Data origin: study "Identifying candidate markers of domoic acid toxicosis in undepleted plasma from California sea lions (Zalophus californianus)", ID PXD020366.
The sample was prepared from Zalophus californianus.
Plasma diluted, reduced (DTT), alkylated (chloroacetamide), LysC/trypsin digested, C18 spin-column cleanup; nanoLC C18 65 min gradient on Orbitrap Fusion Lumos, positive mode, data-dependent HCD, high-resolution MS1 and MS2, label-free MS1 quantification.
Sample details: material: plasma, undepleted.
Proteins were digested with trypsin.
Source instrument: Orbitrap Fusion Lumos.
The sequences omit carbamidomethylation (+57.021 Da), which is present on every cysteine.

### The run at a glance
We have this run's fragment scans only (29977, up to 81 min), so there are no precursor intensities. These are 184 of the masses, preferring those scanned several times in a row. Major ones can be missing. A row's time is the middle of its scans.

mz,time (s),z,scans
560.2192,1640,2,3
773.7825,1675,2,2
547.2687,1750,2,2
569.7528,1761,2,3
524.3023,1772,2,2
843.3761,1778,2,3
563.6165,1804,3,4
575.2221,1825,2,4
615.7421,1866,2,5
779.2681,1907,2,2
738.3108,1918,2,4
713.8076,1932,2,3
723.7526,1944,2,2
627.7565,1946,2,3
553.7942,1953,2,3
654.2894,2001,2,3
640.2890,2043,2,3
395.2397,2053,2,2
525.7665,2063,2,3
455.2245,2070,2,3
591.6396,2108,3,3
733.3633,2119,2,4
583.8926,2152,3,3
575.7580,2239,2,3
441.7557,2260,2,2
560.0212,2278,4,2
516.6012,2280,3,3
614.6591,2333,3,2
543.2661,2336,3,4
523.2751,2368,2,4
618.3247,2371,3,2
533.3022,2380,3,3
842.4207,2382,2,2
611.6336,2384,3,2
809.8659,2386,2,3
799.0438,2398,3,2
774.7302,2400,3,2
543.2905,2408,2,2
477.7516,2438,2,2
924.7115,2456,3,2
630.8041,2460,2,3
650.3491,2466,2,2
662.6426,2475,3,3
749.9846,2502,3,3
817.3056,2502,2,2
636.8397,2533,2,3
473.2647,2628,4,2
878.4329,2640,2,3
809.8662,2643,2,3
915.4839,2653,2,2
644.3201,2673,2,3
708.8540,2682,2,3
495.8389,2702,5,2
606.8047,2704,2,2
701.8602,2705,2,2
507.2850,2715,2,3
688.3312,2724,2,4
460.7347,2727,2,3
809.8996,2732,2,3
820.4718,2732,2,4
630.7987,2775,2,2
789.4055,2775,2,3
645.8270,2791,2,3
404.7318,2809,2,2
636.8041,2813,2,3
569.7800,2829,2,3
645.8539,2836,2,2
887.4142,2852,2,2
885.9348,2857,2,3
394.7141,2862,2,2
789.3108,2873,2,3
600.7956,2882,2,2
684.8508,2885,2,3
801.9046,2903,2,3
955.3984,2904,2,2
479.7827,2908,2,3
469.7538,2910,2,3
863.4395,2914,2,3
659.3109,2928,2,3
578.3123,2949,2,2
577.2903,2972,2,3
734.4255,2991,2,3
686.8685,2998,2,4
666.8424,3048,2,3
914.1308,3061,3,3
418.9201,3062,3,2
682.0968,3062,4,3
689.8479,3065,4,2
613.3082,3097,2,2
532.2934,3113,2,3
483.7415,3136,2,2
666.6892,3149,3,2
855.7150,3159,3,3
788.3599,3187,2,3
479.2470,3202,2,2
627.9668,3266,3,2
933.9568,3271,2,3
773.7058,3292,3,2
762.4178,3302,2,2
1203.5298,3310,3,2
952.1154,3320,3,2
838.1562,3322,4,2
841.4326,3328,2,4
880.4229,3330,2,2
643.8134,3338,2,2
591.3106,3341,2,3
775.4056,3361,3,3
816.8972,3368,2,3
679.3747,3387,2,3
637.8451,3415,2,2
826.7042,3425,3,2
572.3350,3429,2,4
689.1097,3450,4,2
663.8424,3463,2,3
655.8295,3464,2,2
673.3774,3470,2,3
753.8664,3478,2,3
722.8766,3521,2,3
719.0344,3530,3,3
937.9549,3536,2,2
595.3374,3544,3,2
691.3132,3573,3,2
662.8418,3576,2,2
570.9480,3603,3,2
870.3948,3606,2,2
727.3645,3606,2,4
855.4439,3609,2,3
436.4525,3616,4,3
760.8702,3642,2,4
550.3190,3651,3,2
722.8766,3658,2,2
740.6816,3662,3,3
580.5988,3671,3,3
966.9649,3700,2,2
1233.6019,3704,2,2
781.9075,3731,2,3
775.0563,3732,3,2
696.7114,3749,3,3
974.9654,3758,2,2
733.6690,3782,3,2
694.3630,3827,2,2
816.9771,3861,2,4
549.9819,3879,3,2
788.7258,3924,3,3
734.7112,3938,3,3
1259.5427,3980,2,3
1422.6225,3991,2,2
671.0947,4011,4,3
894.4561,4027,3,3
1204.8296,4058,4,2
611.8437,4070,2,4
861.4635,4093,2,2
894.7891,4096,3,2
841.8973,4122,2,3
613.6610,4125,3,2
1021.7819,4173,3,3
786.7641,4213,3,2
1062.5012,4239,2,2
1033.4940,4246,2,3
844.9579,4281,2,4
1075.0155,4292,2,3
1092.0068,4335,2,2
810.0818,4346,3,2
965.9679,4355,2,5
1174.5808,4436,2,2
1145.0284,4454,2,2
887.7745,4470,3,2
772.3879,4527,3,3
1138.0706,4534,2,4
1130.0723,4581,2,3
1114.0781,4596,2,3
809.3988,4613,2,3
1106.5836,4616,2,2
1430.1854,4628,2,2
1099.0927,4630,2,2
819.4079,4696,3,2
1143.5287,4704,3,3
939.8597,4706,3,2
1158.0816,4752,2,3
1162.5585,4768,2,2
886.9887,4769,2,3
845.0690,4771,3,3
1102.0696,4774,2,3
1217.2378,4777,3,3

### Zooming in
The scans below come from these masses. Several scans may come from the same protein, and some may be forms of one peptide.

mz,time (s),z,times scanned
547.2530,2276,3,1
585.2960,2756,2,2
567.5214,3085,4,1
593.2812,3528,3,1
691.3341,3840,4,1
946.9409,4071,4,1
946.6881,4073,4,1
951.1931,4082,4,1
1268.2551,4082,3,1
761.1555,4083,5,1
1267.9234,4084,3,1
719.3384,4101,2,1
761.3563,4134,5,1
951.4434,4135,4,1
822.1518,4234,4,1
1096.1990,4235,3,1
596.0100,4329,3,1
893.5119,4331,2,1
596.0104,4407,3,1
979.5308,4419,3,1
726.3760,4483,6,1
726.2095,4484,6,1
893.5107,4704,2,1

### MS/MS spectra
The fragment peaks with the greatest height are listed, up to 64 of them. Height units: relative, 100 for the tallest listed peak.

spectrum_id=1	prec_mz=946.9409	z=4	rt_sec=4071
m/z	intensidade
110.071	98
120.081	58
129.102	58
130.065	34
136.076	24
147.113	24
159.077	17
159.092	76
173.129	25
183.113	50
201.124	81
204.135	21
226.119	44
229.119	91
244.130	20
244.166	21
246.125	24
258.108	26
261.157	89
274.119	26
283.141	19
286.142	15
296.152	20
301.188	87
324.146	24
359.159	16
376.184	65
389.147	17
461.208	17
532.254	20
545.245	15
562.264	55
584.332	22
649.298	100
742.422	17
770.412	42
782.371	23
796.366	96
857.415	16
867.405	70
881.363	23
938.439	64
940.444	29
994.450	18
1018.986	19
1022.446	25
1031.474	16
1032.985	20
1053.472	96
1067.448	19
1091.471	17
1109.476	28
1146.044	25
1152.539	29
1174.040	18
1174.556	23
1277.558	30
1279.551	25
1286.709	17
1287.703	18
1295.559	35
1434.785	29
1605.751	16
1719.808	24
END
Sequence: unidentified

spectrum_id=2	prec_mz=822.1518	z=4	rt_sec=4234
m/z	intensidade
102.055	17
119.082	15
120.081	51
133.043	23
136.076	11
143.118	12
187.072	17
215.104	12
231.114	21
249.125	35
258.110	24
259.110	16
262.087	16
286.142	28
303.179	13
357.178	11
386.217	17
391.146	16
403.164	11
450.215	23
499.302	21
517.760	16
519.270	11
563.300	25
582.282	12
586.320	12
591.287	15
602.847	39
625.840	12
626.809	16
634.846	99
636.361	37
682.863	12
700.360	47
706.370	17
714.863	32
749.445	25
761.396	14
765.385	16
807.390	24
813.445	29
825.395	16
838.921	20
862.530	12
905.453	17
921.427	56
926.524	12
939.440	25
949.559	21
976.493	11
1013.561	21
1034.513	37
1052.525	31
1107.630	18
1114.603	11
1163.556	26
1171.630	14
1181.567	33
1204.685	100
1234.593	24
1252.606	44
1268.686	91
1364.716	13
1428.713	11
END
Sequence: EFGSPHGINLEAVDAAFTCPGTSLLHIM(ox)AGR isolated at M+1
ID confidence: confident
Protein: Hemopexin (HPX, A0A6J2C3G1)
Identified fragments:
m/z 102.055: a1
m/z 120.081: Imm-F
m/z 133.043: Imm-C(cam)
m/z 187.072: int(DA)
m/z 215.104: int(VD)
m/z 249.125: a2
m/z 258.110: int(DAA)
m/z 259.110: b2-18
m/z 262.087: int(TC)
m/z 286.142: int(AVD)
m/z 303.179: y3
m/z 357.178: int(NLE)
m/z 386.217: y4-64
m/z 403.164: b4-18
m/z 450.215: y4
m/z 499.302: y5-64
m/z 517.760: b10-18^2
m/z 519.270: int(PHGIN)
m/z 563.300: y5
m/z 582.282: b11-18^2
m/z 586.320: y11^2
m/z 591.287: b11^2
m/z 602.847: y12-64^2
m/z 625.840: y12-18^2
m/z 626.809: b12^2
m/z 634.846: y12^2
m/z 636.361: y6-64
m/z 682.863: y13-64^2
m/z 700.360: y6
m/z 714.863: y13^2
m/z 749.445: y7-64
m/z 765.385: y14^2
m/z 807.390: b8-18
m/z 813.445: y7
m/z 825.395: b8
m/z 838.921: y15^2
m/z 862.530: y8-64
m/z 921.427: b9-18
m/z 926.524: y8
m/z 939.440: b9
m/z 949.559: y9-64
m/z 1013.561: y9
m/z 1034.513: b10-18
m/z 1052.525: b10
m/z 1107.630: y11-64
m/z 1114.603: y10
m/z 1163.556: b11-18
m/z 1171.630: y11
m/z 1181.567: b11
m/z 1204.685: y12-64
m/z 1234.593: b12-18
m/z 1252.606: b12
m/z 1268.686: y12
m/z 1364.716: y13-64
m/z 1428.713: y13

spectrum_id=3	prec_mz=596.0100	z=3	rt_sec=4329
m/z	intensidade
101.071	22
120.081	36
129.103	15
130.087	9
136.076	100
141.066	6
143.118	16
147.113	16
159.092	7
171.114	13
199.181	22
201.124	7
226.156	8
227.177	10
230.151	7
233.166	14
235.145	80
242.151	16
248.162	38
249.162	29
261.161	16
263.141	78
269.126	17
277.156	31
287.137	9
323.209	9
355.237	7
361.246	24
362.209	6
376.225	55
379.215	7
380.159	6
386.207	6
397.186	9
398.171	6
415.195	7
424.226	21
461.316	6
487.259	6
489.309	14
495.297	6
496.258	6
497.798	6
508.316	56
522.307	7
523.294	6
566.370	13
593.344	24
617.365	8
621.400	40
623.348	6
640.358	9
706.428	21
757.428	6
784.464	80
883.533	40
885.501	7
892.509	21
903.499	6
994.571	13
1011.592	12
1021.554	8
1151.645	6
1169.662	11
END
Sequence: VYLIQGTQVYIFLTK
ID confidence: confident
Protein: Hemopexin (HPX, A0A6J2C3G1)
Identified fragments:
m/z 101.071: Imm-Q
m/z 120.081: Imm-F
m/z 129.103: y1-18
m/z 130.087: y1-17
m/z 136.076: Imm-Y
m/z 147.113: y1
m/z 199.181: int(LI-28)
m/z 227.177: int(LI)
m/z 230.151: y2-18
m/z 233.166: int(IF-28)
m/z 235.145: a2
m/z 242.151: int(IQ)
m/z 248.162: y2
m/z 249.162: int(YL-28)
m/z 261.161: int(IF)
m/z 263.141: b2
m/z 269.126: int(QGT-18)
m/z 277.156: int(YL)
m/z 287.137: int(QGT)
m/z 355.237: int(LIQ)
m/z 361.246: y3
m/z 362.209: int(FLT)
m/z 376.225: b3
m/z 386.207: int(GTQV)
m/z 415.195: int(QGTQ)
m/z 424.226: int(YIF)
m/z 461.316: a4
m/z 489.309: b4
m/z 508.316: y4
m/z 523.294: int(VYIF)
m/z 617.365: b5
m/z 621.400: y5
m/z 640.358: y11-18^2
m/z 757.428: b7-18
m/z 784.464: y6
m/z 883.533: y7
m/z 903.499: b8
m/z 994.571: y8-17
m/z 1011.592: y8
m/z 1151.645: y10-18
m/z 1169.662: y10

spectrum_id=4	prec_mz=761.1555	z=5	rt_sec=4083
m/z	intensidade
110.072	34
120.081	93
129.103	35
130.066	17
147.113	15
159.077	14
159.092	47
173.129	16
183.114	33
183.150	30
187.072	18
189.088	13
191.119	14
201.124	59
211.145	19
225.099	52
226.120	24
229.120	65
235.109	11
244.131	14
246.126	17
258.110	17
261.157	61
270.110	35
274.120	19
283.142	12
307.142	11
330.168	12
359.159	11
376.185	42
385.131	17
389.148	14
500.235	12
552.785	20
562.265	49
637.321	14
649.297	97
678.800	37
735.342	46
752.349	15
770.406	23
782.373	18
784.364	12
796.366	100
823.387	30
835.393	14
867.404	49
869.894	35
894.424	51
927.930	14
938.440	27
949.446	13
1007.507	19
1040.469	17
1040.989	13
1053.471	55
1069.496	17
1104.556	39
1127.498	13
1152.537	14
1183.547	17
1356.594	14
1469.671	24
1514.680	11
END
Sequence: LDTSQDGWHSWPIVHHWPQGPSTVDAAFSWDNK
ID confidence: fairly confident
Protein: Hemopexin (HPX, A0A6J2C3G1)
Identified fragments:
m/z 110.072: Imm-H
m/z 120.081: Imm-F
m/z 129.103: y1-18
m/z 147.113: y1
m/z 159.077: int(DA-28)
m/z 159.092: Imm-W
m/z 183.150: int(PI-28)
m/z 187.072: int(DA)
m/z 189.088: int(TS)
m/z 201.124: a2
m/z 211.145: int(PI)
m/z 225.099: int(HS)
m/z 226.120: int(PQ)
m/z 229.120: b2
m/z 235.109: int(FS)
m/z 244.131: y2-17
m/z 246.126: int(SW-28)
m/z 258.110: int(DAA)
m/z 261.157: y2
m/z 274.120: int(SW)
m/z 283.142: int(PQG)
m/z 330.168: b3
m/z 359.159: y3-17
m/z 376.185: y3
m/z 389.148: int(SWD)
m/z 500.235: int(PSTVD)
m/z 562.265: y4
m/z 649.297: y5
m/z 796.366: y6
m/z 867.404: y7
m/z 938.440: y8
m/z 1053.471: y9
m/z 1152.537: y10

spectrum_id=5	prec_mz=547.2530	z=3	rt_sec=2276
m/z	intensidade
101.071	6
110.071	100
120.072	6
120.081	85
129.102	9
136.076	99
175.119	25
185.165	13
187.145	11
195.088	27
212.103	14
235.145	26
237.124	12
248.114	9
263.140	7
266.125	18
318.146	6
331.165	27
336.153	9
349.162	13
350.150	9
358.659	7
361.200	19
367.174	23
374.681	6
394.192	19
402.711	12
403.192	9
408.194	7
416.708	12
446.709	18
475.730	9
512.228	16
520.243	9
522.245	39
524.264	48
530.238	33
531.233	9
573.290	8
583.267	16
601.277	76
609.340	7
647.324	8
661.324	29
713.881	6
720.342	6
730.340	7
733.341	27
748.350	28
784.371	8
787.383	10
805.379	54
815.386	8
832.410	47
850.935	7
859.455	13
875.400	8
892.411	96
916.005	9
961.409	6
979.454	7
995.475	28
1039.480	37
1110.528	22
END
Sequence: HGATYAFSGSHYWR
ID confidence: confident
Protein: Hemopexin (HPX, A0A6J2C3G1)
Identified fragments:
m/z 110.071: Imm-H
m/z 120.081: Imm-F
m/z 136.076: Imm-Y
m/z 175.119: y1
m/z 195.088: b2
m/z 248.114: b3-18
m/z 266.125: b3
m/z 331.165: y4^2
m/z 349.162: b4-18
m/z 350.150: int(YW)
m/z 361.200: y2
m/z 367.174: b4
m/z 394.192: y6-18^2
m/z 403.192: y6^2
m/z 512.228: b5-18
m/z 520.243: y8^2
m/z 524.264: y3
m/z 530.238: b5
m/z 583.267: b6-18
m/z 601.277: b6
m/z 661.324: y4
m/z 730.340: b7-18
m/z 748.350: b7
m/z 805.379: y6
m/z 1039.480: y8

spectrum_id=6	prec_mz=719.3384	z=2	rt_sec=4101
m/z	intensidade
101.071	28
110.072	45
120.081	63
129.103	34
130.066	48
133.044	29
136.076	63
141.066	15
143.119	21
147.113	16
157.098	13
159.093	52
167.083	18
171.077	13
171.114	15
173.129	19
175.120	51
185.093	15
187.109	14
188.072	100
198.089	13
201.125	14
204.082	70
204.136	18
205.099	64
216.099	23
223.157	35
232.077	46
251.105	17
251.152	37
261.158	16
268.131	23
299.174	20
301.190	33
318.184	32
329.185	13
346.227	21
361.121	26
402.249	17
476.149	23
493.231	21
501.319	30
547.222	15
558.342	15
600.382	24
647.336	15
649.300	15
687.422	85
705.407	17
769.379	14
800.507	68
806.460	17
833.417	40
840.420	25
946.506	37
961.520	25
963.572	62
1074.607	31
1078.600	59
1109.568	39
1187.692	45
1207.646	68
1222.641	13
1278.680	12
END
Sequence: PSTVDAAFSWDNK
ID confidence: tentative
Protein: Hemopexin (HPX, A0A6J2C3G1), if the peptide is right
Identified fragments:
m/z 120.081: Imm-F
m/z 129.103: y1-18
m/z 147.113: y1
m/z 157.098: a2
m/z 159.093: Imm-W
m/z 167.083: b2-18
m/z 185.093: b2
m/z 261.158: y2
m/z 268.131: b3-18
m/z 649.300: y5

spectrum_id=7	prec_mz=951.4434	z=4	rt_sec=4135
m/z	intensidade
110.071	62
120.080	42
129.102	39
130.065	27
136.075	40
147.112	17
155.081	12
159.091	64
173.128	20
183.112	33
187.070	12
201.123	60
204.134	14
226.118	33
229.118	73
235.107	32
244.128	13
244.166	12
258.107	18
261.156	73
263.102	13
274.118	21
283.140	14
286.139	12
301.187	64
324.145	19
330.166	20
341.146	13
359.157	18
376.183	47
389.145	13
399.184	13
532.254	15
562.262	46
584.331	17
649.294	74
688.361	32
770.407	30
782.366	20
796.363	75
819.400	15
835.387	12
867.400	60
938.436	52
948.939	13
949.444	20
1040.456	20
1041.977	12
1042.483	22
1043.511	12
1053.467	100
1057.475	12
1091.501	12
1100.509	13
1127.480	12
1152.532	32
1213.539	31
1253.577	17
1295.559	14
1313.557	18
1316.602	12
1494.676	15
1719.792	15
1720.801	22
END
Sequence: LDTSQDGWHSWPIVHHWPQGPSTVDAAFSWDNK isolated at M+1
ID confidence: confident
Protein: Hemopexin (HPX, A0A6J2C3G1)
Identified fragments:
m/z 110.071: Imm-H
m/z 120.080: Imm-F
m/z 129.102: y1-18
m/z 147.112: y1
m/z 155.081: int(GP)
m/z 159.091: Imm-W
m/z 187.070: int(DA)
m/z 201.123: a2
m/z 226.118: int(PQ)
m/z 229.118: b2
m/z 235.107: int(FS)
m/z 244.128: y2-17
m/z 258.107: int(DAA)
m/z 261.156: y2
m/z 274.118: int(SW)
m/z 283.140: int(PQG)
m/z 286.139: int(PST)
m/z 324.145: int(WH)
m/z 330.166: b3
m/z 359.157: y3-17
m/z 376.183: y3
m/z 389.145: int(SWD)
m/z 399.184: b4-18
m/z 562.262: y4
m/z 584.331: int(PIVHH)
m/z 649.294: y5
m/z 770.407: int(PIVHHW)
m/z 796.363: y6
m/z 867.400: y7
m/z 938.436: y8
m/z 948.939: b16^2
m/z 949.444: b16^2 13C
m/z 1041.977: b17^2
m/z 1042.483: b17^2 13C
m/z 1053.467: y9
m/z 1127.480: b10
m/z 1152.532: y10
m/z 1253.577: y11
m/z 1313.557: b11
m/z 1316.602: b23-18^2
m/z 1494.676: y14
m/z 1719.792: y16
m/z 1720.801: y16 13C

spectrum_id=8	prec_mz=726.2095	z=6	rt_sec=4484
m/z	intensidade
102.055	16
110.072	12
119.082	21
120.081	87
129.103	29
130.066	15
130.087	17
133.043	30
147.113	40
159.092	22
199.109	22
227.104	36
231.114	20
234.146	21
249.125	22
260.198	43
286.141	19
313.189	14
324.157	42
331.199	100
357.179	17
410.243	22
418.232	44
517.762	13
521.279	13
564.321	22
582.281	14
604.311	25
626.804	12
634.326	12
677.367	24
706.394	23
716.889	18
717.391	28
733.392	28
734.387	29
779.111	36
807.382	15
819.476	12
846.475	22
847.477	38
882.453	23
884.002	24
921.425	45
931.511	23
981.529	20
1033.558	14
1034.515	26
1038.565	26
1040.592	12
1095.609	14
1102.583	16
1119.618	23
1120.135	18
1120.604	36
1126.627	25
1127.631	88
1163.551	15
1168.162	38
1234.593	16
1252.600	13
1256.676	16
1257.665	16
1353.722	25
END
Sequence: EFGSPHGINLEAVDAAFTCPGTSLLHIMAGRKLWWLDLK isolated at M+1
ID confidence: tentative
Protein: Hemopexin (HPX, A0A6J2C3G1), if the peptide is right
Identified fragments:
m/z 102.055: a1
m/z 110.072: Imm-H
m/z 120.081: Imm-F
m/z 129.103: y1-18
m/z 130.087: y1-17
m/z 133.043: Imm-C(cam)
m/z 147.113: y1
m/z 159.092: Imm-W
m/z 249.125: a2
m/z 260.198: y2
m/z 286.141: int(AVD)
m/z 357.179: int(NLE)
m/z 517.762: b10-18^2
m/z 582.281: b11-18^2
m/z 626.804: b12^2
m/z 779.111: y20^3
m/z 807.382: b8-18
m/z 884.002: y14^2
m/z 921.425: b9-18
m/z 1034.515: b10-18
m/z 1040.592: y17^2
m/z 1163.551: b11-18
m/z 1168.162: y20^2
m/z 1234.593: b12-18
m/z 1252.600: b12

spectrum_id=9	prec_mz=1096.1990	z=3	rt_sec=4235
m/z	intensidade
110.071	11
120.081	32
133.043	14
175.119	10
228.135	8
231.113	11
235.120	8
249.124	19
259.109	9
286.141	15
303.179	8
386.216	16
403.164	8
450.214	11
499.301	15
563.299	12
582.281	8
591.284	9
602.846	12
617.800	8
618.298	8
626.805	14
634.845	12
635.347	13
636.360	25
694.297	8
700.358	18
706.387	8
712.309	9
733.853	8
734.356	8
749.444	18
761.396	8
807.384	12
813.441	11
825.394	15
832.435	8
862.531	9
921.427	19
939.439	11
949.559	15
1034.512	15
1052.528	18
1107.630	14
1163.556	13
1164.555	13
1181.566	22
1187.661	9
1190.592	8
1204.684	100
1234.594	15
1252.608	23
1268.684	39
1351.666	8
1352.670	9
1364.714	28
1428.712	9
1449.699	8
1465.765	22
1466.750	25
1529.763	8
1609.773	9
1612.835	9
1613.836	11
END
Sequence: EFGSPHGINLEAVDAAFTCPGTSLLHIM(ox)AGR isolated at M+2
ID confidence: confident
Protein: Hemopexin (HPX, A0A6J2C3G1)
Identified fragments:
m/z 110.071: Imm-H
m/z 120.081: Imm-F
m/z 133.043: Imm-C(cam)
m/z 175.119: y1
m/z 228.135: int(IN)
m/z 235.120: int(PH)
m/z 249.124: a2
m/z 259.109: b2-18
m/z 286.141: int(AVD)
m/z 303.179: y3
m/z 386.216: y4-64
m/z 403.164: b4-18
m/z 450.214: y4
m/z 499.301: y5-64
m/z 563.299: y5
m/z 582.281: b11-18^2
m/z 591.284: b11^2
m/z 602.846: y12-64^2
m/z 617.800: b12-18^2
m/z 618.298: b12-17^2
m/z 626.805: b12^2
m/z 634.845: y12^2
m/z 635.347: y12^2 13C
m/z 636.360: y6-64
m/z 694.297: b7-18
m/z 700.358: y6
m/z 712.309: b7
m/z 733.853: b14^2
m/z 734.356: b14^2 13C
m/z 749.444: y7-64
m/z 807.384: b8-18
m/z 813.441: y7
m/z 825.394: b8
m/z 862.531: y8-64
m/z 921.427: b9-18
m/z 939.439: b9
m/z 949.559: y9-64
m/z 1034.512: b10-18
m/z 1052.528: b10
m/z 1107.630: y11-64
m/z 1163.556: b11-18
m/z 1164.555: b11-18 13C
m/z 1181.566: b11
m/z 1204.684: y12-64
m/z 1234.594: b12-18
m/z 1252.608: b12
m/z 1268.684: y12
m/z 1351.666: b13
m/z 1352.670: b13 13C
m/z 1364.714: y13-64
m/z 1428.712: y13
m/z 1465.765: y14-64
m/z 1529.763: y14
m/z 1612.835: y15-64
m/z 1613.836: y15-64 13C

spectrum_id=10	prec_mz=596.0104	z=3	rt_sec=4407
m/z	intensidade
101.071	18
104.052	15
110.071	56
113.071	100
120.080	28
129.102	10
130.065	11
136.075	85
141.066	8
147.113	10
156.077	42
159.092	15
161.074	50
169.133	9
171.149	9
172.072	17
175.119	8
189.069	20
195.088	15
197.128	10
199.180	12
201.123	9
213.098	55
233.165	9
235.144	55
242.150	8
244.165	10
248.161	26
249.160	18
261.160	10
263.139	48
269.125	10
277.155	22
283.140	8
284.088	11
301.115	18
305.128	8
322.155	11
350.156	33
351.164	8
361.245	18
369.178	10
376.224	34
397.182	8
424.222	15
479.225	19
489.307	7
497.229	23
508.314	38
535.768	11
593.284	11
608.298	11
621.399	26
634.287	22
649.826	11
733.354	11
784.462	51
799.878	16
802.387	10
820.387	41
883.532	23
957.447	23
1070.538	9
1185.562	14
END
The same precursor as scan 3. Shared peaks include scan 3's b4, y1, y2, y3, y4, y5, y6 and y7.
Sequence: VYLIQGTQVYIFLTK
ID confidence: confident
Protein: Hemopexin (HPX, A0A6J2C3G1)
Identified fragments:
m/z 101.071: Imm-Q
m/z 120.080: Imm-F
m/z 129.102: y1-18
m/z 136.075: Imm-Y
m/z 147.113: y1
m/z 235.144: a2
m/z 248.161: y2
m/z 263.139: b2
m/z 361.245: y3
m/z 376.224: b3
m/z 424.222: int(YIF)
m/z 489.307: b4
m/z 508.314: y4
m/z 621.399: y5
m/z 784.462: y6
m/z 883.532: y7

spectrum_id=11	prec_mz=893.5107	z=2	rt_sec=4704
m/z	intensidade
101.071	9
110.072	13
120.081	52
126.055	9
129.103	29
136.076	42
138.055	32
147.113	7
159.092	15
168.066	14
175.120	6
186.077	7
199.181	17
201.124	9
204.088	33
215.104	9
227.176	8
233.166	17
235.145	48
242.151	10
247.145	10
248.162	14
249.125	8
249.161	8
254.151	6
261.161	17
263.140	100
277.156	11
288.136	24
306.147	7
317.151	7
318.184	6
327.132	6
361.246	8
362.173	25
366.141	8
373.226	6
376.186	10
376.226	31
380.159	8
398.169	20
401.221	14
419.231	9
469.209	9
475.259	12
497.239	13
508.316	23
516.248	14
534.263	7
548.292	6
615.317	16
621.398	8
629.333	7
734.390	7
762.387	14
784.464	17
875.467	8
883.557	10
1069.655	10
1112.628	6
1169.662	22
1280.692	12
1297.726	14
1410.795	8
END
Same neutral mass as scan 3, in a different charge state, but 6 min later. Shared peaks include that scan's b3, y1, y2, y3, y4, y5, y6 and y10.
Sequence: VYLIQGTQVYIFLTK
ID confidence: confident
Protein: Hemopexin (HPX, A0A6J2C3G1)
Identified fragments:
m/z 101.071: Imm-Q
m/z 120.081: Imm-F
m/z 129.103: y1-18
m/z 136.076: Imm-Y
m/z 147.113: y1
m/z 199.181: int(LI-28)
m/z 227.176: int(LI)
m/z 233.166: int(IF-28)
m/z 235.145: a2
m/z 242.151: int(IQ)
m/z 248.162: y2
m/z 249.161: int(YL-28)
m/z 261.161: int(IF)
m/z 263.140: b2
m/z 277.156: int(YL)
m/z 361.246: y3
m/z 376.226: b3
m/z 508.316: y4
m/z 621.398: y5
m/z 784.464: y6
m/z 1169.662: y10
m/z 1280.692: y11-17
m/z 1297.726: y11
m/z 1410.795: y12

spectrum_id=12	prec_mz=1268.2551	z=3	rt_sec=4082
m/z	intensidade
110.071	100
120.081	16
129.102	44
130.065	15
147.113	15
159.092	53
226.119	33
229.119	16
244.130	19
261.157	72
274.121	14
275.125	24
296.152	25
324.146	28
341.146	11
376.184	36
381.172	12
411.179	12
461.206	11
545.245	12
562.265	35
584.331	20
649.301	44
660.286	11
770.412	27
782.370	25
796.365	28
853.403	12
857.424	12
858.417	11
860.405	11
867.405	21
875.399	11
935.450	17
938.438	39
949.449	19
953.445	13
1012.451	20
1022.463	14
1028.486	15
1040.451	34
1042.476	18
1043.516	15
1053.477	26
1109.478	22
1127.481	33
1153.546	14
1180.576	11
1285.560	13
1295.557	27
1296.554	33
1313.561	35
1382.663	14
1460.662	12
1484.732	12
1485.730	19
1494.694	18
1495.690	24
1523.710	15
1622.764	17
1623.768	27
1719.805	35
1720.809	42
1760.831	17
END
Sequence: LDTSQDGWHSWPIVHHWPQGPSTVDAAFSWDNK isolated at M+1
ID confidence: confident
Protein: Hemopexin (HPX, A0A6J2C3G1)
Identified fragments:
m/z 110.071: Imm-H
m/z 120.081: Imm-F
m/z 129.102: y1-18
m/z 147.113: y1
m/z 159.092: Imm-W
m/z 226.119: int(PQ)
m/z 229.119: b2
m/z 244.130: y2-17
m/z 261.157: y2
m/z 274.121: int(SW)
m/z 275.125: int(HH)
m/z 296.152: int(WH-28)
m/z 324.146: int(WH)
m/z 376.184: y3
m/z 411.179: int(WHS)
m/z 461.206: y8-17^2
m/z 562.265: y4
m/z 584.331: int(PIVHH)
m/z 649.301: y5
m/z 660.286: b6
m/z 770.412: int(PIVHHW)
m/z 796.365: y6
m/z 860.405: y16^2
m/z 867.405: y7
m/z 938.438: y8
m/z 953.445: y17^2
m/z 1012.451: a9
m/z 1040.451: b9
m/z 1053.477: y9
m/z 1109.478: b10-18
m/z 1127.481: b10
m/z 1285.560: a11
m/z 1295.557: b11-18
m/z 1296.554: b11-18 13C
m/z 1313.561: b11
m/z 1494.694: y14
m/z 1495.690: y14 13C
m/z 1523.710: b13
m/z 1622.764: b14
m/z 1623.768: b14 13C
m/z 1719.805: y16
m/z 1720.809: y16 13C

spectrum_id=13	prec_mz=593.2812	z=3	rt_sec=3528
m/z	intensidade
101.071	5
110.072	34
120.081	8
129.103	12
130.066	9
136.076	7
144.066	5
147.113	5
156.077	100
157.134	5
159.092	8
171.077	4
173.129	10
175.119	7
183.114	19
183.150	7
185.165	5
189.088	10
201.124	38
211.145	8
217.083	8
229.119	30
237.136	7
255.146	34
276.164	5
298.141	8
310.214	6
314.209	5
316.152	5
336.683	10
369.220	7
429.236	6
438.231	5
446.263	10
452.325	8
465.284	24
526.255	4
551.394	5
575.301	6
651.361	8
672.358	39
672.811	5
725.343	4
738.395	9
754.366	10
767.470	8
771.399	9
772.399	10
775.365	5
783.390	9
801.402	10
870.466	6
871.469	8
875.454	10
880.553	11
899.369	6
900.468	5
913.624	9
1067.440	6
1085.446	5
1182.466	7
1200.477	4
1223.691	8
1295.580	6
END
Sequence: LDTSQDGWHSWPIVH
ID confidence: confident
Protein: Hemopexin (HPX, A0A6J2C3G1)
Identified fragments:
m/z 101.071: Imm-Q
m/z 110.072: Imm-H
m/z 156.077: y1
m/z 159.092: Imm-W
m/z 171.077: int(TS-18)
m/z 183.150: int(PI-28)
m/z 189.088: int(TS)
m/z 201.124: a2
m/z 211.145: int(PI)
m/z 217.083: int(DT)
m/z 229.119: b2
m/z 237.136: y2-18
m/z 255.146: y2
m/z 310.214: int(PIV)
m/z 438.231: y7^2
m/z 465.284: y4
m/z 651.361: y5
m/z 672.811: y11-17^2
m/z 738.395: y6
m/z 775.365: y13^2
m/z 875.454: y7

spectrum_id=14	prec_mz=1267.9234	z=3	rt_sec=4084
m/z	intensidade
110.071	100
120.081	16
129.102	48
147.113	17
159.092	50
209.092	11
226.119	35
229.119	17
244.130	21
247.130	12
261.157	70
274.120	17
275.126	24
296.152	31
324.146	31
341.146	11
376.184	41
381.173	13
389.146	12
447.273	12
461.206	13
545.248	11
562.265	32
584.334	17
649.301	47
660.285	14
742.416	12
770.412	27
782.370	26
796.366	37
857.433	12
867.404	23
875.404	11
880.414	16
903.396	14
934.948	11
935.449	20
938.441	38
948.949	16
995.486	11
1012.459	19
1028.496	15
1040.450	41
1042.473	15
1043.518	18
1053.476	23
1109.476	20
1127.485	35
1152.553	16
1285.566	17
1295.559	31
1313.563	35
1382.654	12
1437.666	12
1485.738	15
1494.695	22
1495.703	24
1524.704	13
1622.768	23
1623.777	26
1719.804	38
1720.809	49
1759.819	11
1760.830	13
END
The same neutral mass as scan 4, at another charge and at about the same time. Shared peaks include that scan's y3, y4, y5, y6, y7, y8, y9 and y10.
Sequence: LDTSQDGWHSWPIVHHWPQGPSTVDAAFSWDNK
ID confidence: confident
Protein: Hemopexin (HPX, A0A6J2C3G1)
Identified fragments:
m/z 110.071: Imm-H
m/z 120.081: Imm-F
m/z 129.102: y1-18
m/z 147.113: y1
m/z 159.092: Imm-W
m/z 226.119: int(PQ)
m/z 229.119: b2
m/z 244.130: y2-17
m/z 247.130: int(HH-28)
m/z 261.157: y2
m/z 274.120: int(SW)
m/z 275.126: int(HH)
m/z 296.152: int(WH-28)
m/z 324.146: int(WH)
m/z 376.184: y3
m/z 389.146: int(SWD)
m/z 447.273: int(PIVH)
m/z 461.206: y8-17^2
m/z 562.265: y4
m/z 584.334: int(PIVHH)
m/z 649.301: y5
m/z 660.285: b6
m/z 770.412: int(PIVHHW)
m/z 796.366: y6
m/z 867.404: y7
m/z 880.414: b15^2
m/z 903.396: b8
m/z 938.441: y8
m/z 948.949: b16^2
m/z 1012.459: a9
m/z 1040.450: b9
m/z 1053.476: y9
m/z 1109.476: b10-18
m/z 1127.485: b10
m/z 1152.553: y10
m/z 1285.566: a11
m/z 1295.559: b11-18
m/z 1313.563: b11
m/z 1437.666: y13
m/z 1494.695: y14
m/z 1495.703: y14 13C
m/z 1622.768: b14
m/z 1623.777: b14 13C
m/z 1719.804: y16
m/z 1720.809: y16 13C
m/z 1759.819: b15
m/z 1760.830: b15 13C

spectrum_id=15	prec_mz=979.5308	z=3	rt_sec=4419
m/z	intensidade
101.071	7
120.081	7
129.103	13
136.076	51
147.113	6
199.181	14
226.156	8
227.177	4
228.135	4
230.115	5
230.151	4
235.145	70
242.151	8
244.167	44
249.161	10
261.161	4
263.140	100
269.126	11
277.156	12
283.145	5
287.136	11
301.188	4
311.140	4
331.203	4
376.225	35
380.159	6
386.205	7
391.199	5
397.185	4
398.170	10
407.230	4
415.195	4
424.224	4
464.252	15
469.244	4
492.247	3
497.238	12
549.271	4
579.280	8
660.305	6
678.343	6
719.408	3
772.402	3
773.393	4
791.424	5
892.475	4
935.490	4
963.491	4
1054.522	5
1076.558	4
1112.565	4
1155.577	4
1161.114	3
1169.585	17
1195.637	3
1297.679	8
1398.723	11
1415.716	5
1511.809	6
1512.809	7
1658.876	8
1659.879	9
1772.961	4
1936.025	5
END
Relative to scan 10, this peptide measures about 1150.56 Da heavier. The peaks in common include scan 10's b2, b3 and y1. Shifted by that mass: scan 10's y2 to 1398.723 (y13 here), y3 to 1511.809 (y14 here), y4 to 1658.876 (y15 here).
Sequence: VYLIQGTQVYIFLTKGGYTLVDGYPK
ID confidence: confident
Protein: Hemopexin (HPX, A0A6J2C3G1)
Identified fragments:
m/z 101.071: Imm-Q
m/z 120.081: Imm-F
m/z 129.103: y1-18
m/z 136.076: Imm-Y
m/z 147.113: y1
m/z 199.181: int(LI-28)
m/z 226.156: y2-18
m/z 227.177: int(LI)
m/z 228.135: int(QV)
m/z 230.115: int(TQ)
m/z 230.151: int(TK)
m/z 235.145: a2
m/z 242.151: int(IQ)
m/z 244.167: y2
m/z 249.161: int(YL-28)
m/z 261.161: int(IF)
m/z 263.140: b2
m/z 269.126: int(QGT-18)
m/z 277.156: int(YL)
m/z 287.136: int(QGT)
m/z 376.225: b3
m/z 386.205: int(GTQV)
m/z 391.199: int(QVY)
m/z 407.230: y3
m/z 415.195: int(QGTQ)
m/z 424.224: int(YIF)
m/z 464.252: y4
m/z 492.247: int(TQVY)
m/z 579.280: y5
m/z 678.343: y6
m/z 791.424: y7
m/z 892.475: y8
m/z 1112.565: y10
m/z 1169.585: y11
m/z 1297.679: y12
m/z 1398.723: y13
m/z 1511.809: y14
m/z 1512.809: y14 13C
m/z 1658.876: y15
m/z 1659.879: y15 13C

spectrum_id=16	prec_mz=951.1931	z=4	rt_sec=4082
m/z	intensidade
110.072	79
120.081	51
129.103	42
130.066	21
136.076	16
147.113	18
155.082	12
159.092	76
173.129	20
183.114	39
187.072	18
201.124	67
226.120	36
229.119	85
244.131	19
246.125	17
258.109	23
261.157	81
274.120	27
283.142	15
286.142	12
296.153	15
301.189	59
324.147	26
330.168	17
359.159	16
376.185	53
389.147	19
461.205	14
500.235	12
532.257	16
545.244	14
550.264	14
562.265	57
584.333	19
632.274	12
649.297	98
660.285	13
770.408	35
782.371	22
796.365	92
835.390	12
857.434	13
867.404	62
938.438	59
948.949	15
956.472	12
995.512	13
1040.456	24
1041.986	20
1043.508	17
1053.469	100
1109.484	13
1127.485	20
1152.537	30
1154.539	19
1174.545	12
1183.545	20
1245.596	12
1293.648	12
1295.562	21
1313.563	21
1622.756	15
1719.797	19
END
The same neutral mass as scan 4, in a different charge state and at about the same time. The peaks in common include that scan's y3, y4, y5, y6, y7, y8, y9 and y10.
Sequence: LDTSQDGWHSWPIVHHWPQGPSTVDAAFSWDNK
ID confidence: confident
Protein: Hemopexin (HPX, A0A6J2C3G1)
Identified fragments:
m/z 110.072: Imm-H
m/z 120.081: Imm-F
m/z 129.103: y1-18
m/z 147.113: y1
m/z 155.082: int(GP)
m/z 159.092: Imm-W
m/z 187.072: int(DA)
m/z 201.124: a2
m/z 226.120: int(PQ)
m/z 229.119: b2
m/z 244.131: y2-17
m/z 246.125: int(SW-28)
m/z 258.109: int(DAA)
m/z 261.157: y2
m/z 274.120: int(SW)
m/z 283.142: int(PQG)
m/z 286.142: int(PST)
m/z 296.153: int(WH-28)
m/z 324.147: int(WH)
m/z 330.168: b3
m/z 359.159: y3-17
m/z 376.185: y3
m/z 389.147: int(SWD)
m/z 461.205: int(HHW)
m/z 500.235: int(PSTVD)
m/z 545.244: y4-17
m/z 562.265: y4
m/z 584.333: int(PIVHH)
m/z 632.274: y5-17
m/z 649.297: y5
m/z 660.285: b6
m/z 796.365: y6
m/z 867.404: y7
m/z 938.438: y8
m/z 948.949: b16^2
m/z 1040.456: b9
m/z 1041.986: b17^2
m/z 1053.469: y9
m/z 1127.485: b10
m/z 1152.537: y10
m/z 1154.539: b19^2
m/z 1174.545: b20-17^2
m/z 1295.562: b11-18
m/z 1313.563: b11
m/z 1622.756: b14
m/z 1719.797: y16

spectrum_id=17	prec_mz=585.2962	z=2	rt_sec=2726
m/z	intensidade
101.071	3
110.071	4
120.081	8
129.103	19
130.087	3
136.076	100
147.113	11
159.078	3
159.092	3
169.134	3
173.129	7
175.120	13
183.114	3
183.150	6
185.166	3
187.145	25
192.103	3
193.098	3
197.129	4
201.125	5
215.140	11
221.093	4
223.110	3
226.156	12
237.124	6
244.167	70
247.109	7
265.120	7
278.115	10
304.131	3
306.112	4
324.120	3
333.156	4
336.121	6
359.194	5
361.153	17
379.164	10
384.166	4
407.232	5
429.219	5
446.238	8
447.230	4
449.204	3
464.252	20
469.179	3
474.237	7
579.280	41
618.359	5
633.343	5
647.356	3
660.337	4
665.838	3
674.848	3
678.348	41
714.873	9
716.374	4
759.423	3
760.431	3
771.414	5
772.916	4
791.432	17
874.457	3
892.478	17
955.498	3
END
Against scan 15, the neutral mass is about 1766.99 Da lighter. Shared peaks include that scan's y1, y2, y3, y4, y5, y6, y7 and y8.
Sequence: GGYTLVDGYPK
ID confidence: confident
Protein: Hemopexin (HPX, A0A6J2C3G1)
Identified fragments:
m/z 129.103: y1-18
m/z 130.087: y1-17
m/z 136.076: Imm-Y
m/z 147.113: y1
m/z 187.145: int(TL-28)
m/z 193.098: int(GY-28)
m/z 197.129: int(TL-18)
m/z 215.140: int(TL)
m/z 221.093: int(GY)
m/z 226.156: y2-18
m/z 237.124: int(YT-28)
m/z 244.167: y2
m/z 247.109: int(YT-18)
m/z 265.120: int(YT)
m/z 278.115: b3
m/z 336.121: int(DGY)
m/z 361.153: b4-18
m/z 379.164: b4
m/z 407.232: y3
m/z 446.238: y4-18
m/z 447.230: y4-17
m/z 464.252: y4
m/z 474.237: b5-18
m/z 579.280: y5
m/z 660.337: y6-18
m/z 678.348: y6
m/z 791.432: y7
m/z 892.478: y8

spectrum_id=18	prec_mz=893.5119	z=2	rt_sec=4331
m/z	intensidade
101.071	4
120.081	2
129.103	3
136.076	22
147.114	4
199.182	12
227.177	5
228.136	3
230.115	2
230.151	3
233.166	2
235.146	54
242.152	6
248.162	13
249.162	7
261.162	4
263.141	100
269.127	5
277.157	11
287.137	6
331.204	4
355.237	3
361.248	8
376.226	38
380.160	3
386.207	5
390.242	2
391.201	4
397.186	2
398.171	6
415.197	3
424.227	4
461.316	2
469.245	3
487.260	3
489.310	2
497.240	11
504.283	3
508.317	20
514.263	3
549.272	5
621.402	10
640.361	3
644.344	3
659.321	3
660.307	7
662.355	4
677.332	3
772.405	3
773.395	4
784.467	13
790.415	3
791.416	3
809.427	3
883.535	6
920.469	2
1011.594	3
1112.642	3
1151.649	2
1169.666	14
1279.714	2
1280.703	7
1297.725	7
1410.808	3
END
The same neutral mass as scan 10, in a different charge state. The peaks in common include that scan's b4, y1, y2, y3, y4, y5, y6 and y7.
Sequence: VYLIQGTQVYIFLTK
ID confidence: confident
Protein: Hemopexin (HPX, A0A6J2C3G1)
Identified fragments:
m/z 101.071: Imm-Q
m/z 120.081: Imm-F
m/z 129.103: y1-18
m/z 136.076: Imm-Y
m/z 147.114: y1
m/z 199.182: int(LI-28)
m/z 227.177: int(LI)
m/z 228.136: int(QV)
m/z 230.115: int(TQ)
m/z 230.151: y2-18
m/z 233.166: int(IF-28)
m/z 235.146: a2
m/z 242.152: int(IQ)
m/z 248.162: y2
m/z 249.162: int(YL-28)
m/z 261.162: int(IF)
m/z 263.141: b2
m/z 269.127: int(QGT-18)
m/z 277.157: int(YL)
m/z 287.137: int(QGT)
m/z 355.237: int(LIQ)
m/z 361.248: y3
m/z 376.226: b3
m/z 386.207: int(GTQV)
m/z 390.242: int(YLI)
m/z 391.201: int(QVY)
m/z 415.197: int(QGTQ)
m/z 424.227: int(YIF)
m/z 461.316: a4
m/z 489.310: b4
m/z 504.283: int(QVYI)
m/z 508.317: y4
m/z 621.402: y5
m/z 640.361: y11-18^2
m/z 784.467: y6
m/z 883.535: y7
m/z 1011.594: y8
m/z 1112.642: y9
m/z 1151.649: y10-18
m/z 1169.666: y10
m/z 1279.714: y11-18
m/z 1280.703: y11-17
m/z 1297.725: y11
m/z 1410.808: y12

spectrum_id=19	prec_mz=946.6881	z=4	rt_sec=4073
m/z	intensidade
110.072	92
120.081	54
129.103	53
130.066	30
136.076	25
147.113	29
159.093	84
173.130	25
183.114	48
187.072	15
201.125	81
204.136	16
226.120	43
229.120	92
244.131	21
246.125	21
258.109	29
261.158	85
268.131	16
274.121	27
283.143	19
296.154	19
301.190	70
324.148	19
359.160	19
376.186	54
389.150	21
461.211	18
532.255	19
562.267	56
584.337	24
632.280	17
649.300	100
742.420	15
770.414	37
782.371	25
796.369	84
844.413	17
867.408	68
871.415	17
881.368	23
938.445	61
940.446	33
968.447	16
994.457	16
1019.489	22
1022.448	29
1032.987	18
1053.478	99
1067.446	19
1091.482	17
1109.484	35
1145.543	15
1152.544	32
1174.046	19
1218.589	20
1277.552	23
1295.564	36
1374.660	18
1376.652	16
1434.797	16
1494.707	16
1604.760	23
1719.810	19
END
Sequence: LDTS(-h2o)QDGWHSWPIVHHWPQGPSTVDAAFSWDNK
ID confidence: doubtful
Next best: LDTSQD(-h2o)GWHSWPIVHHWPQGPSTVDAAFSWDNK (doubtful); LDT(-h2o)SQDGWHSWPIVHHWPQGPSTVDAAFSWDNK (doubtful); LDTSQDGWHS(-h2o)WPIVHHWPQGPSTVDAAFSWDNK (doubtful)
Protein: Hemopexin (HPX, A0A6J2C3G1)
Identified fragments under the best match:
m/z 110.072: Imm-H
m/z 120.081: Imm-F
m/z 129.103: y1-18
m/z 147.113: y1
m/z 159.093: Imm-W
m/z 187.072: int(DA)
m/z 201.125: a2
m/z 226.120: int(PQ)
m/z 229.120: b2
m/z 244.131: y2-17
m/z 246.125: int(SW-28)
m/z 258.109: int(DAA)
m/z 261.158: y2
m/z 274.121: int(SW)
m/z 283.143: int(PQG)
m/z 296.154: int(WH-28)
m/z 324.148: int(WH)
m/z 359.160: y3-17
m/z 376.186: y3
m/z 389.150: int(SWD)
m/z 461.211: y8-17^2
m/z 562.267: y4
m/z 584.337: int(PIVHH)
m/z 632.280: y5-17
m/z 649.300: y5
m/z 770.414: int(PIVHHW)
m/z 796.369: y6
m/z 867.408: y7
m/z 871.415: b15^2
m/z 938.445: y8
m/z 1022.448: b9
m/z 1032.987: b17^2
m/z 1053.478: y9
m/z 1109.484: b10
m/z 1145.543: b19^2
m/z 1152.544: y10
m/z 1174.046: b20^2
m/z 1277.552: b11-18
m/z 1295.564: b11
m/z 1494.707: y14
m/z 1604.760: b14
m/z 1719.810: y16

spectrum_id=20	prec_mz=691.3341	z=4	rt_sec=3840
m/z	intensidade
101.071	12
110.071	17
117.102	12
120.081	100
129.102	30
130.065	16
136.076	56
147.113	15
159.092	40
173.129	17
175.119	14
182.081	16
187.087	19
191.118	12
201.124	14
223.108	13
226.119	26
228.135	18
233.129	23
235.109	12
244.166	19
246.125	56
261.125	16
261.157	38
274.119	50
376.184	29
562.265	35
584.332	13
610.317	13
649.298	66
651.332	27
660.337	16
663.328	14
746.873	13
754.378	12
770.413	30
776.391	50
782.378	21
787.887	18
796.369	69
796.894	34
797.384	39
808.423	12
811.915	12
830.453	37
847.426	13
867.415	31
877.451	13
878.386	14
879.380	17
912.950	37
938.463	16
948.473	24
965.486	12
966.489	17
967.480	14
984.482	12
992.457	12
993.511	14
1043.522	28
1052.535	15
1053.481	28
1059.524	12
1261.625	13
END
Compared with scan 4, this peptide measures about 1039.43 Da lighter. Recurring here: that scan's y1, y2, y3, y4, y5, y6, y7 and y9.
Sequence: SWPIVHHWPQGPSTVDAAFSWDNK
ID confidence: confident
Protein: Hemopexin (HPX, A0A6J2C3G1)
Identified fragments:
m/z 101.071: Imm-Q
m/z 110.071: Imm-H
m/z 120.081: Imm-F
m/z 129.102: y1-18
m/z 147.113: y1
m/z 159.092: Imm-W
m/z 173.129: int(TV-28)
m/z 201.124: int(TV)
m/z 226.119: int(PQ)
m/z 235.109: int(FS)
m/z 246.125: a2
m/z 261.157: y2
m/z 274.119: b2
m/z 376.184: y3
m/z 562.265: y4
m/z 584.332: int(PIVHH)
m/z 649.298: y5
m/z 663.328: b11^2
m/z 746.873: b13-17^2
m/z 770.413: int(PIVHHW)
m/z 796.369: y6
m/z 796.894: b14-18^2
m/z 797.384: b14-17^2
m/z 867.415: y7
m/z 912.950: b16^2
m/z 948.473: b17^2
m/z 1043.522: b8
m/z 1053.481: y9

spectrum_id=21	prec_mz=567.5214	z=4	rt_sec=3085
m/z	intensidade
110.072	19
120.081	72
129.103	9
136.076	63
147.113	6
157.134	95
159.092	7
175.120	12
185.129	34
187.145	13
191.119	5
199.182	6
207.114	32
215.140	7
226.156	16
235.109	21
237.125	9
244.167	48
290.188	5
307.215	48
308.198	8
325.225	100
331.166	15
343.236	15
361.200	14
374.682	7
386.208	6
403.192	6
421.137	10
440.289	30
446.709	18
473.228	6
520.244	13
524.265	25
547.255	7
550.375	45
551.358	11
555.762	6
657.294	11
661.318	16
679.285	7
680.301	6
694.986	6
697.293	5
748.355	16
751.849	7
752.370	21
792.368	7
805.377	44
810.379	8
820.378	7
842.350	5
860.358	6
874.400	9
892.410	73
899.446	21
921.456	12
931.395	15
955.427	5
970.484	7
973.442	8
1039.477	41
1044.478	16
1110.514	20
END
Compared with scan 5, the neutral mass is about 627.32 Da heavier. The peaks in common include that scan's y2, y3, y4, y4^2, y6, y6^2, y8 and y8^2.
Sequence: ALLTDNHGATYAFSGSHYWR
ID confidence: confident
Protein: Hemopexin (HPX, A0A6J2C3G1)
Identified fragments:
m/z 110.072: Imm-H
m/z 120.081: Imm-F
m/z 136.076: Imm-Y
m/z 157.134: a2
m/z 159.092: Imm-W
m/z 175.120: y1
m/z 185.129: b2
m/z 187.145: int(LT-28)
m/z 207.114: int(YA-28)
m/z 215.140: int(LT)
m/z 235.109: int(YA)
m/z 331.166: y4^2
m/z 361.200: y2
m/z 374.682: y5^2
m/z 403.192: y6^2
m/z 446.709: y7^2
m/z 520.244: y8^2
m/z 524.265: y3
m/z 547.255: y14^3
m/z 555.762: y9^2
m/z 657.294: y17^3
m/z 661.318: y4
m/z 694.986: y18^3
m/z 748.355: y5
m/z 751.849: y13^2
m/z 805.377: y6
m/z 820.378: y14^2
m/z 874.400: y7-18
m/z 892.410: y7
m/z 1039.477: y8
m/z 1110.514: y9

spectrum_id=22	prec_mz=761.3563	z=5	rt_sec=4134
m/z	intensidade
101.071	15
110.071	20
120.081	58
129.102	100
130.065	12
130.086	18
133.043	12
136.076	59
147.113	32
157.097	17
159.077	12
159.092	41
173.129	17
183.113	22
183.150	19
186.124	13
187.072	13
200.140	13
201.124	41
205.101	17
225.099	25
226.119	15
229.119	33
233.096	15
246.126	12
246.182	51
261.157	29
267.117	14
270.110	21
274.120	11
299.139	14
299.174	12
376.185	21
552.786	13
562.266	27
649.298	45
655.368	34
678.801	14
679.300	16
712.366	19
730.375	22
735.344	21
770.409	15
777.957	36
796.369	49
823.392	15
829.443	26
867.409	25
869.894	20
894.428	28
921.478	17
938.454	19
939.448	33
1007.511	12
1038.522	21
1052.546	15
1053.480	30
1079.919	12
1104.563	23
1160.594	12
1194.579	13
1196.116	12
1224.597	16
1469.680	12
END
Sequence: LDTSQDGWHSWPIVHHWPQGPSTVDAAFSWDNK isolated at M+1
ID confidence: fairly confident
Protein: Hemopexin (HPX, A0A6J2C3G1)
Identified fragments:
m/z 101.071: Imm-Q
m/z 110.071: Imm-H
m/z 120.081: Imm-F
m/z 129.102: y1-18
m/z 130.086: y1-17
m/z 147.113: y1
m/z 159.092: Imm-W
m/z 201.124: a2
m/z 229.119: b2
m/z 261.157: y2
m/z 376.185: y3
m/z 562.266: y4
m/z 649.298: y5
m/z 770.409: int(PIVHHW)
m/z 796.369: y6
m/z 867.409: y7
m/z 938.454: y8
m/z 1053.480: y9

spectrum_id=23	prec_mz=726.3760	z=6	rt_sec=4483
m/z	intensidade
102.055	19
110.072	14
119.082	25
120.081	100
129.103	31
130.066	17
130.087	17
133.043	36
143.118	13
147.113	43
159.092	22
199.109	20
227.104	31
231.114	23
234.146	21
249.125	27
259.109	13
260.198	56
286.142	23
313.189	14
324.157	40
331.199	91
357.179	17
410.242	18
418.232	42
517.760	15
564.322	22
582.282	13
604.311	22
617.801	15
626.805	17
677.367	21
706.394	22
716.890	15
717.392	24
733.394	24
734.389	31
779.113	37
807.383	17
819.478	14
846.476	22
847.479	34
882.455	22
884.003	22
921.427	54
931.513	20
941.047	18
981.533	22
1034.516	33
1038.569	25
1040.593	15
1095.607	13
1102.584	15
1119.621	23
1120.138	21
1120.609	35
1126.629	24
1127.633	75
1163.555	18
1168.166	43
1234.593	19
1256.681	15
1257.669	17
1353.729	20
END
Sequence: EFGSPHGINLEAVDAAFTCPGTSLLHIMAGRKLWWLDLK isolated at M+2
ID confidence: tentative
Protein: Hemopexin (HPX, A0A6J2C3G1), if the peptide is right
Identified fragments:
m/z 102.055: a1
m/z 110.072: Imm-H
m/z 120.081: Imm-F
m/z 129.103: y1-18
m/z 130.087: y1-17
m/z 133.043: Imm-C(cam)
m/z 147.113: y1
m/z 159.092: Imm-W
m/z 249.125: a2
m/z 259.109: b2-18
m/z 260.198: y2
m/z 286.142: int(AVD)
m/z 357.179: int(NLE)
m/z 517.760: b10-18^2
m/z 582.282: b11-18^2
m/z 617.801: b12-18^2
m/z 626.805: b12^2
m/z 779.113: y20^3
m/z 807.383: b8-18
m/z 884.003: y14^2
m/z 921.427: b9-18
m/z 1034.516: b10-18
m/z 1163.555: b11-18
m/z 1168.166: y20^2
m/z 1234.593: b12-18

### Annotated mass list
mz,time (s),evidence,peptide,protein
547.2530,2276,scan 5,HGATYAFSGSHYWR,HPX
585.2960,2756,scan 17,GGYTLVDGYPK,HPX
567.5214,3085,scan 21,ALLTDNHGATYAFSGSHYWR,HPX
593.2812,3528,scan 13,LDTSQDGWHSWPIVH,HPX
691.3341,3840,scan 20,SWPIVHHWPQGPSTVDAAFSWDNK,HPX
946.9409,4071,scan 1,unknown,-
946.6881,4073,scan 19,LDTS(-h2o)QDGWHSWPIVHHWPQGPSTVDAAFSWDNK (site uncertain),HPX
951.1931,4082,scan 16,LDTSQDGWHSWPIVHHWPQGPSTVDAAFSWDNK,HPX
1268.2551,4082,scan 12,LDTSQDGWHSWPIVHHWPQGPSTVDAAFSWDNK isolated at M+1,HPX
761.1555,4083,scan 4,LDTSQDGWHSWPIVHHWPQGPSTVDAAFSWDNK,HPX
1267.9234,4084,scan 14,LDTSQDGWHSWPIVHHWPQGPSTVDAAFSWDNK,HPX
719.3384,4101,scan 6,PSTVDAAFSWDNK (only a guess),"HPX, if the peptide is right"
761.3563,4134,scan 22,LDTSQDGWHSWPIVHHWPQGPSTVDAAFSWDNK isolated at M+1,HPX
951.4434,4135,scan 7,LDTSQDGWHSWPIVHHWPQGPSTVDAAFSWDNK isolated at M+1,HPX
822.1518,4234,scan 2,EFGSPHGINLEAVDAAFTCPGTSLLHIM(ox)AGR isolated at M+1,HPX
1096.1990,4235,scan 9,EFGSPHGINLEAVDAAFTCPGTSLLHIM(ox)AGR isolated at M+2,HPX
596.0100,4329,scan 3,VYLIQGTQVYIFLTK,HPX
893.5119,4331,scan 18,VYLIQGTQVYIFLTK,HPX
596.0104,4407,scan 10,VYLIQGTQVYIFLTK,HPX
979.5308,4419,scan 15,VYLIQGTQVYIFLTKGGYTLVDGYPK,HPX
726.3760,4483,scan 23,EFGSPHGINLEAVDAAFTCPGTSLLHIMAGRKLWWLDLK isolated at M+2 (uncertain),"HPX, if the peptide is right"
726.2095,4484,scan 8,EFGSPHGINLEAVDAAFTCPGTSLLHIMAGRKLWWLDLK isolated at M+1 (uncertain),"HPX, if the peptide is right"
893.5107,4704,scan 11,VYLIQGTQVYIFLTK,HPX

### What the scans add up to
- Scans 2, 3, 4, 5, 7, 9, 10, 11, 12, 13, 14, 15, 16, 17, 18, 19, 20, 21 and 22: 9 peptides of Hemopexin (HPX, A0A6J2C3G1). These scans cover residues 266-344 and 349-379 of its 463 residues. Scans 6, 8 and 23 may belong here too.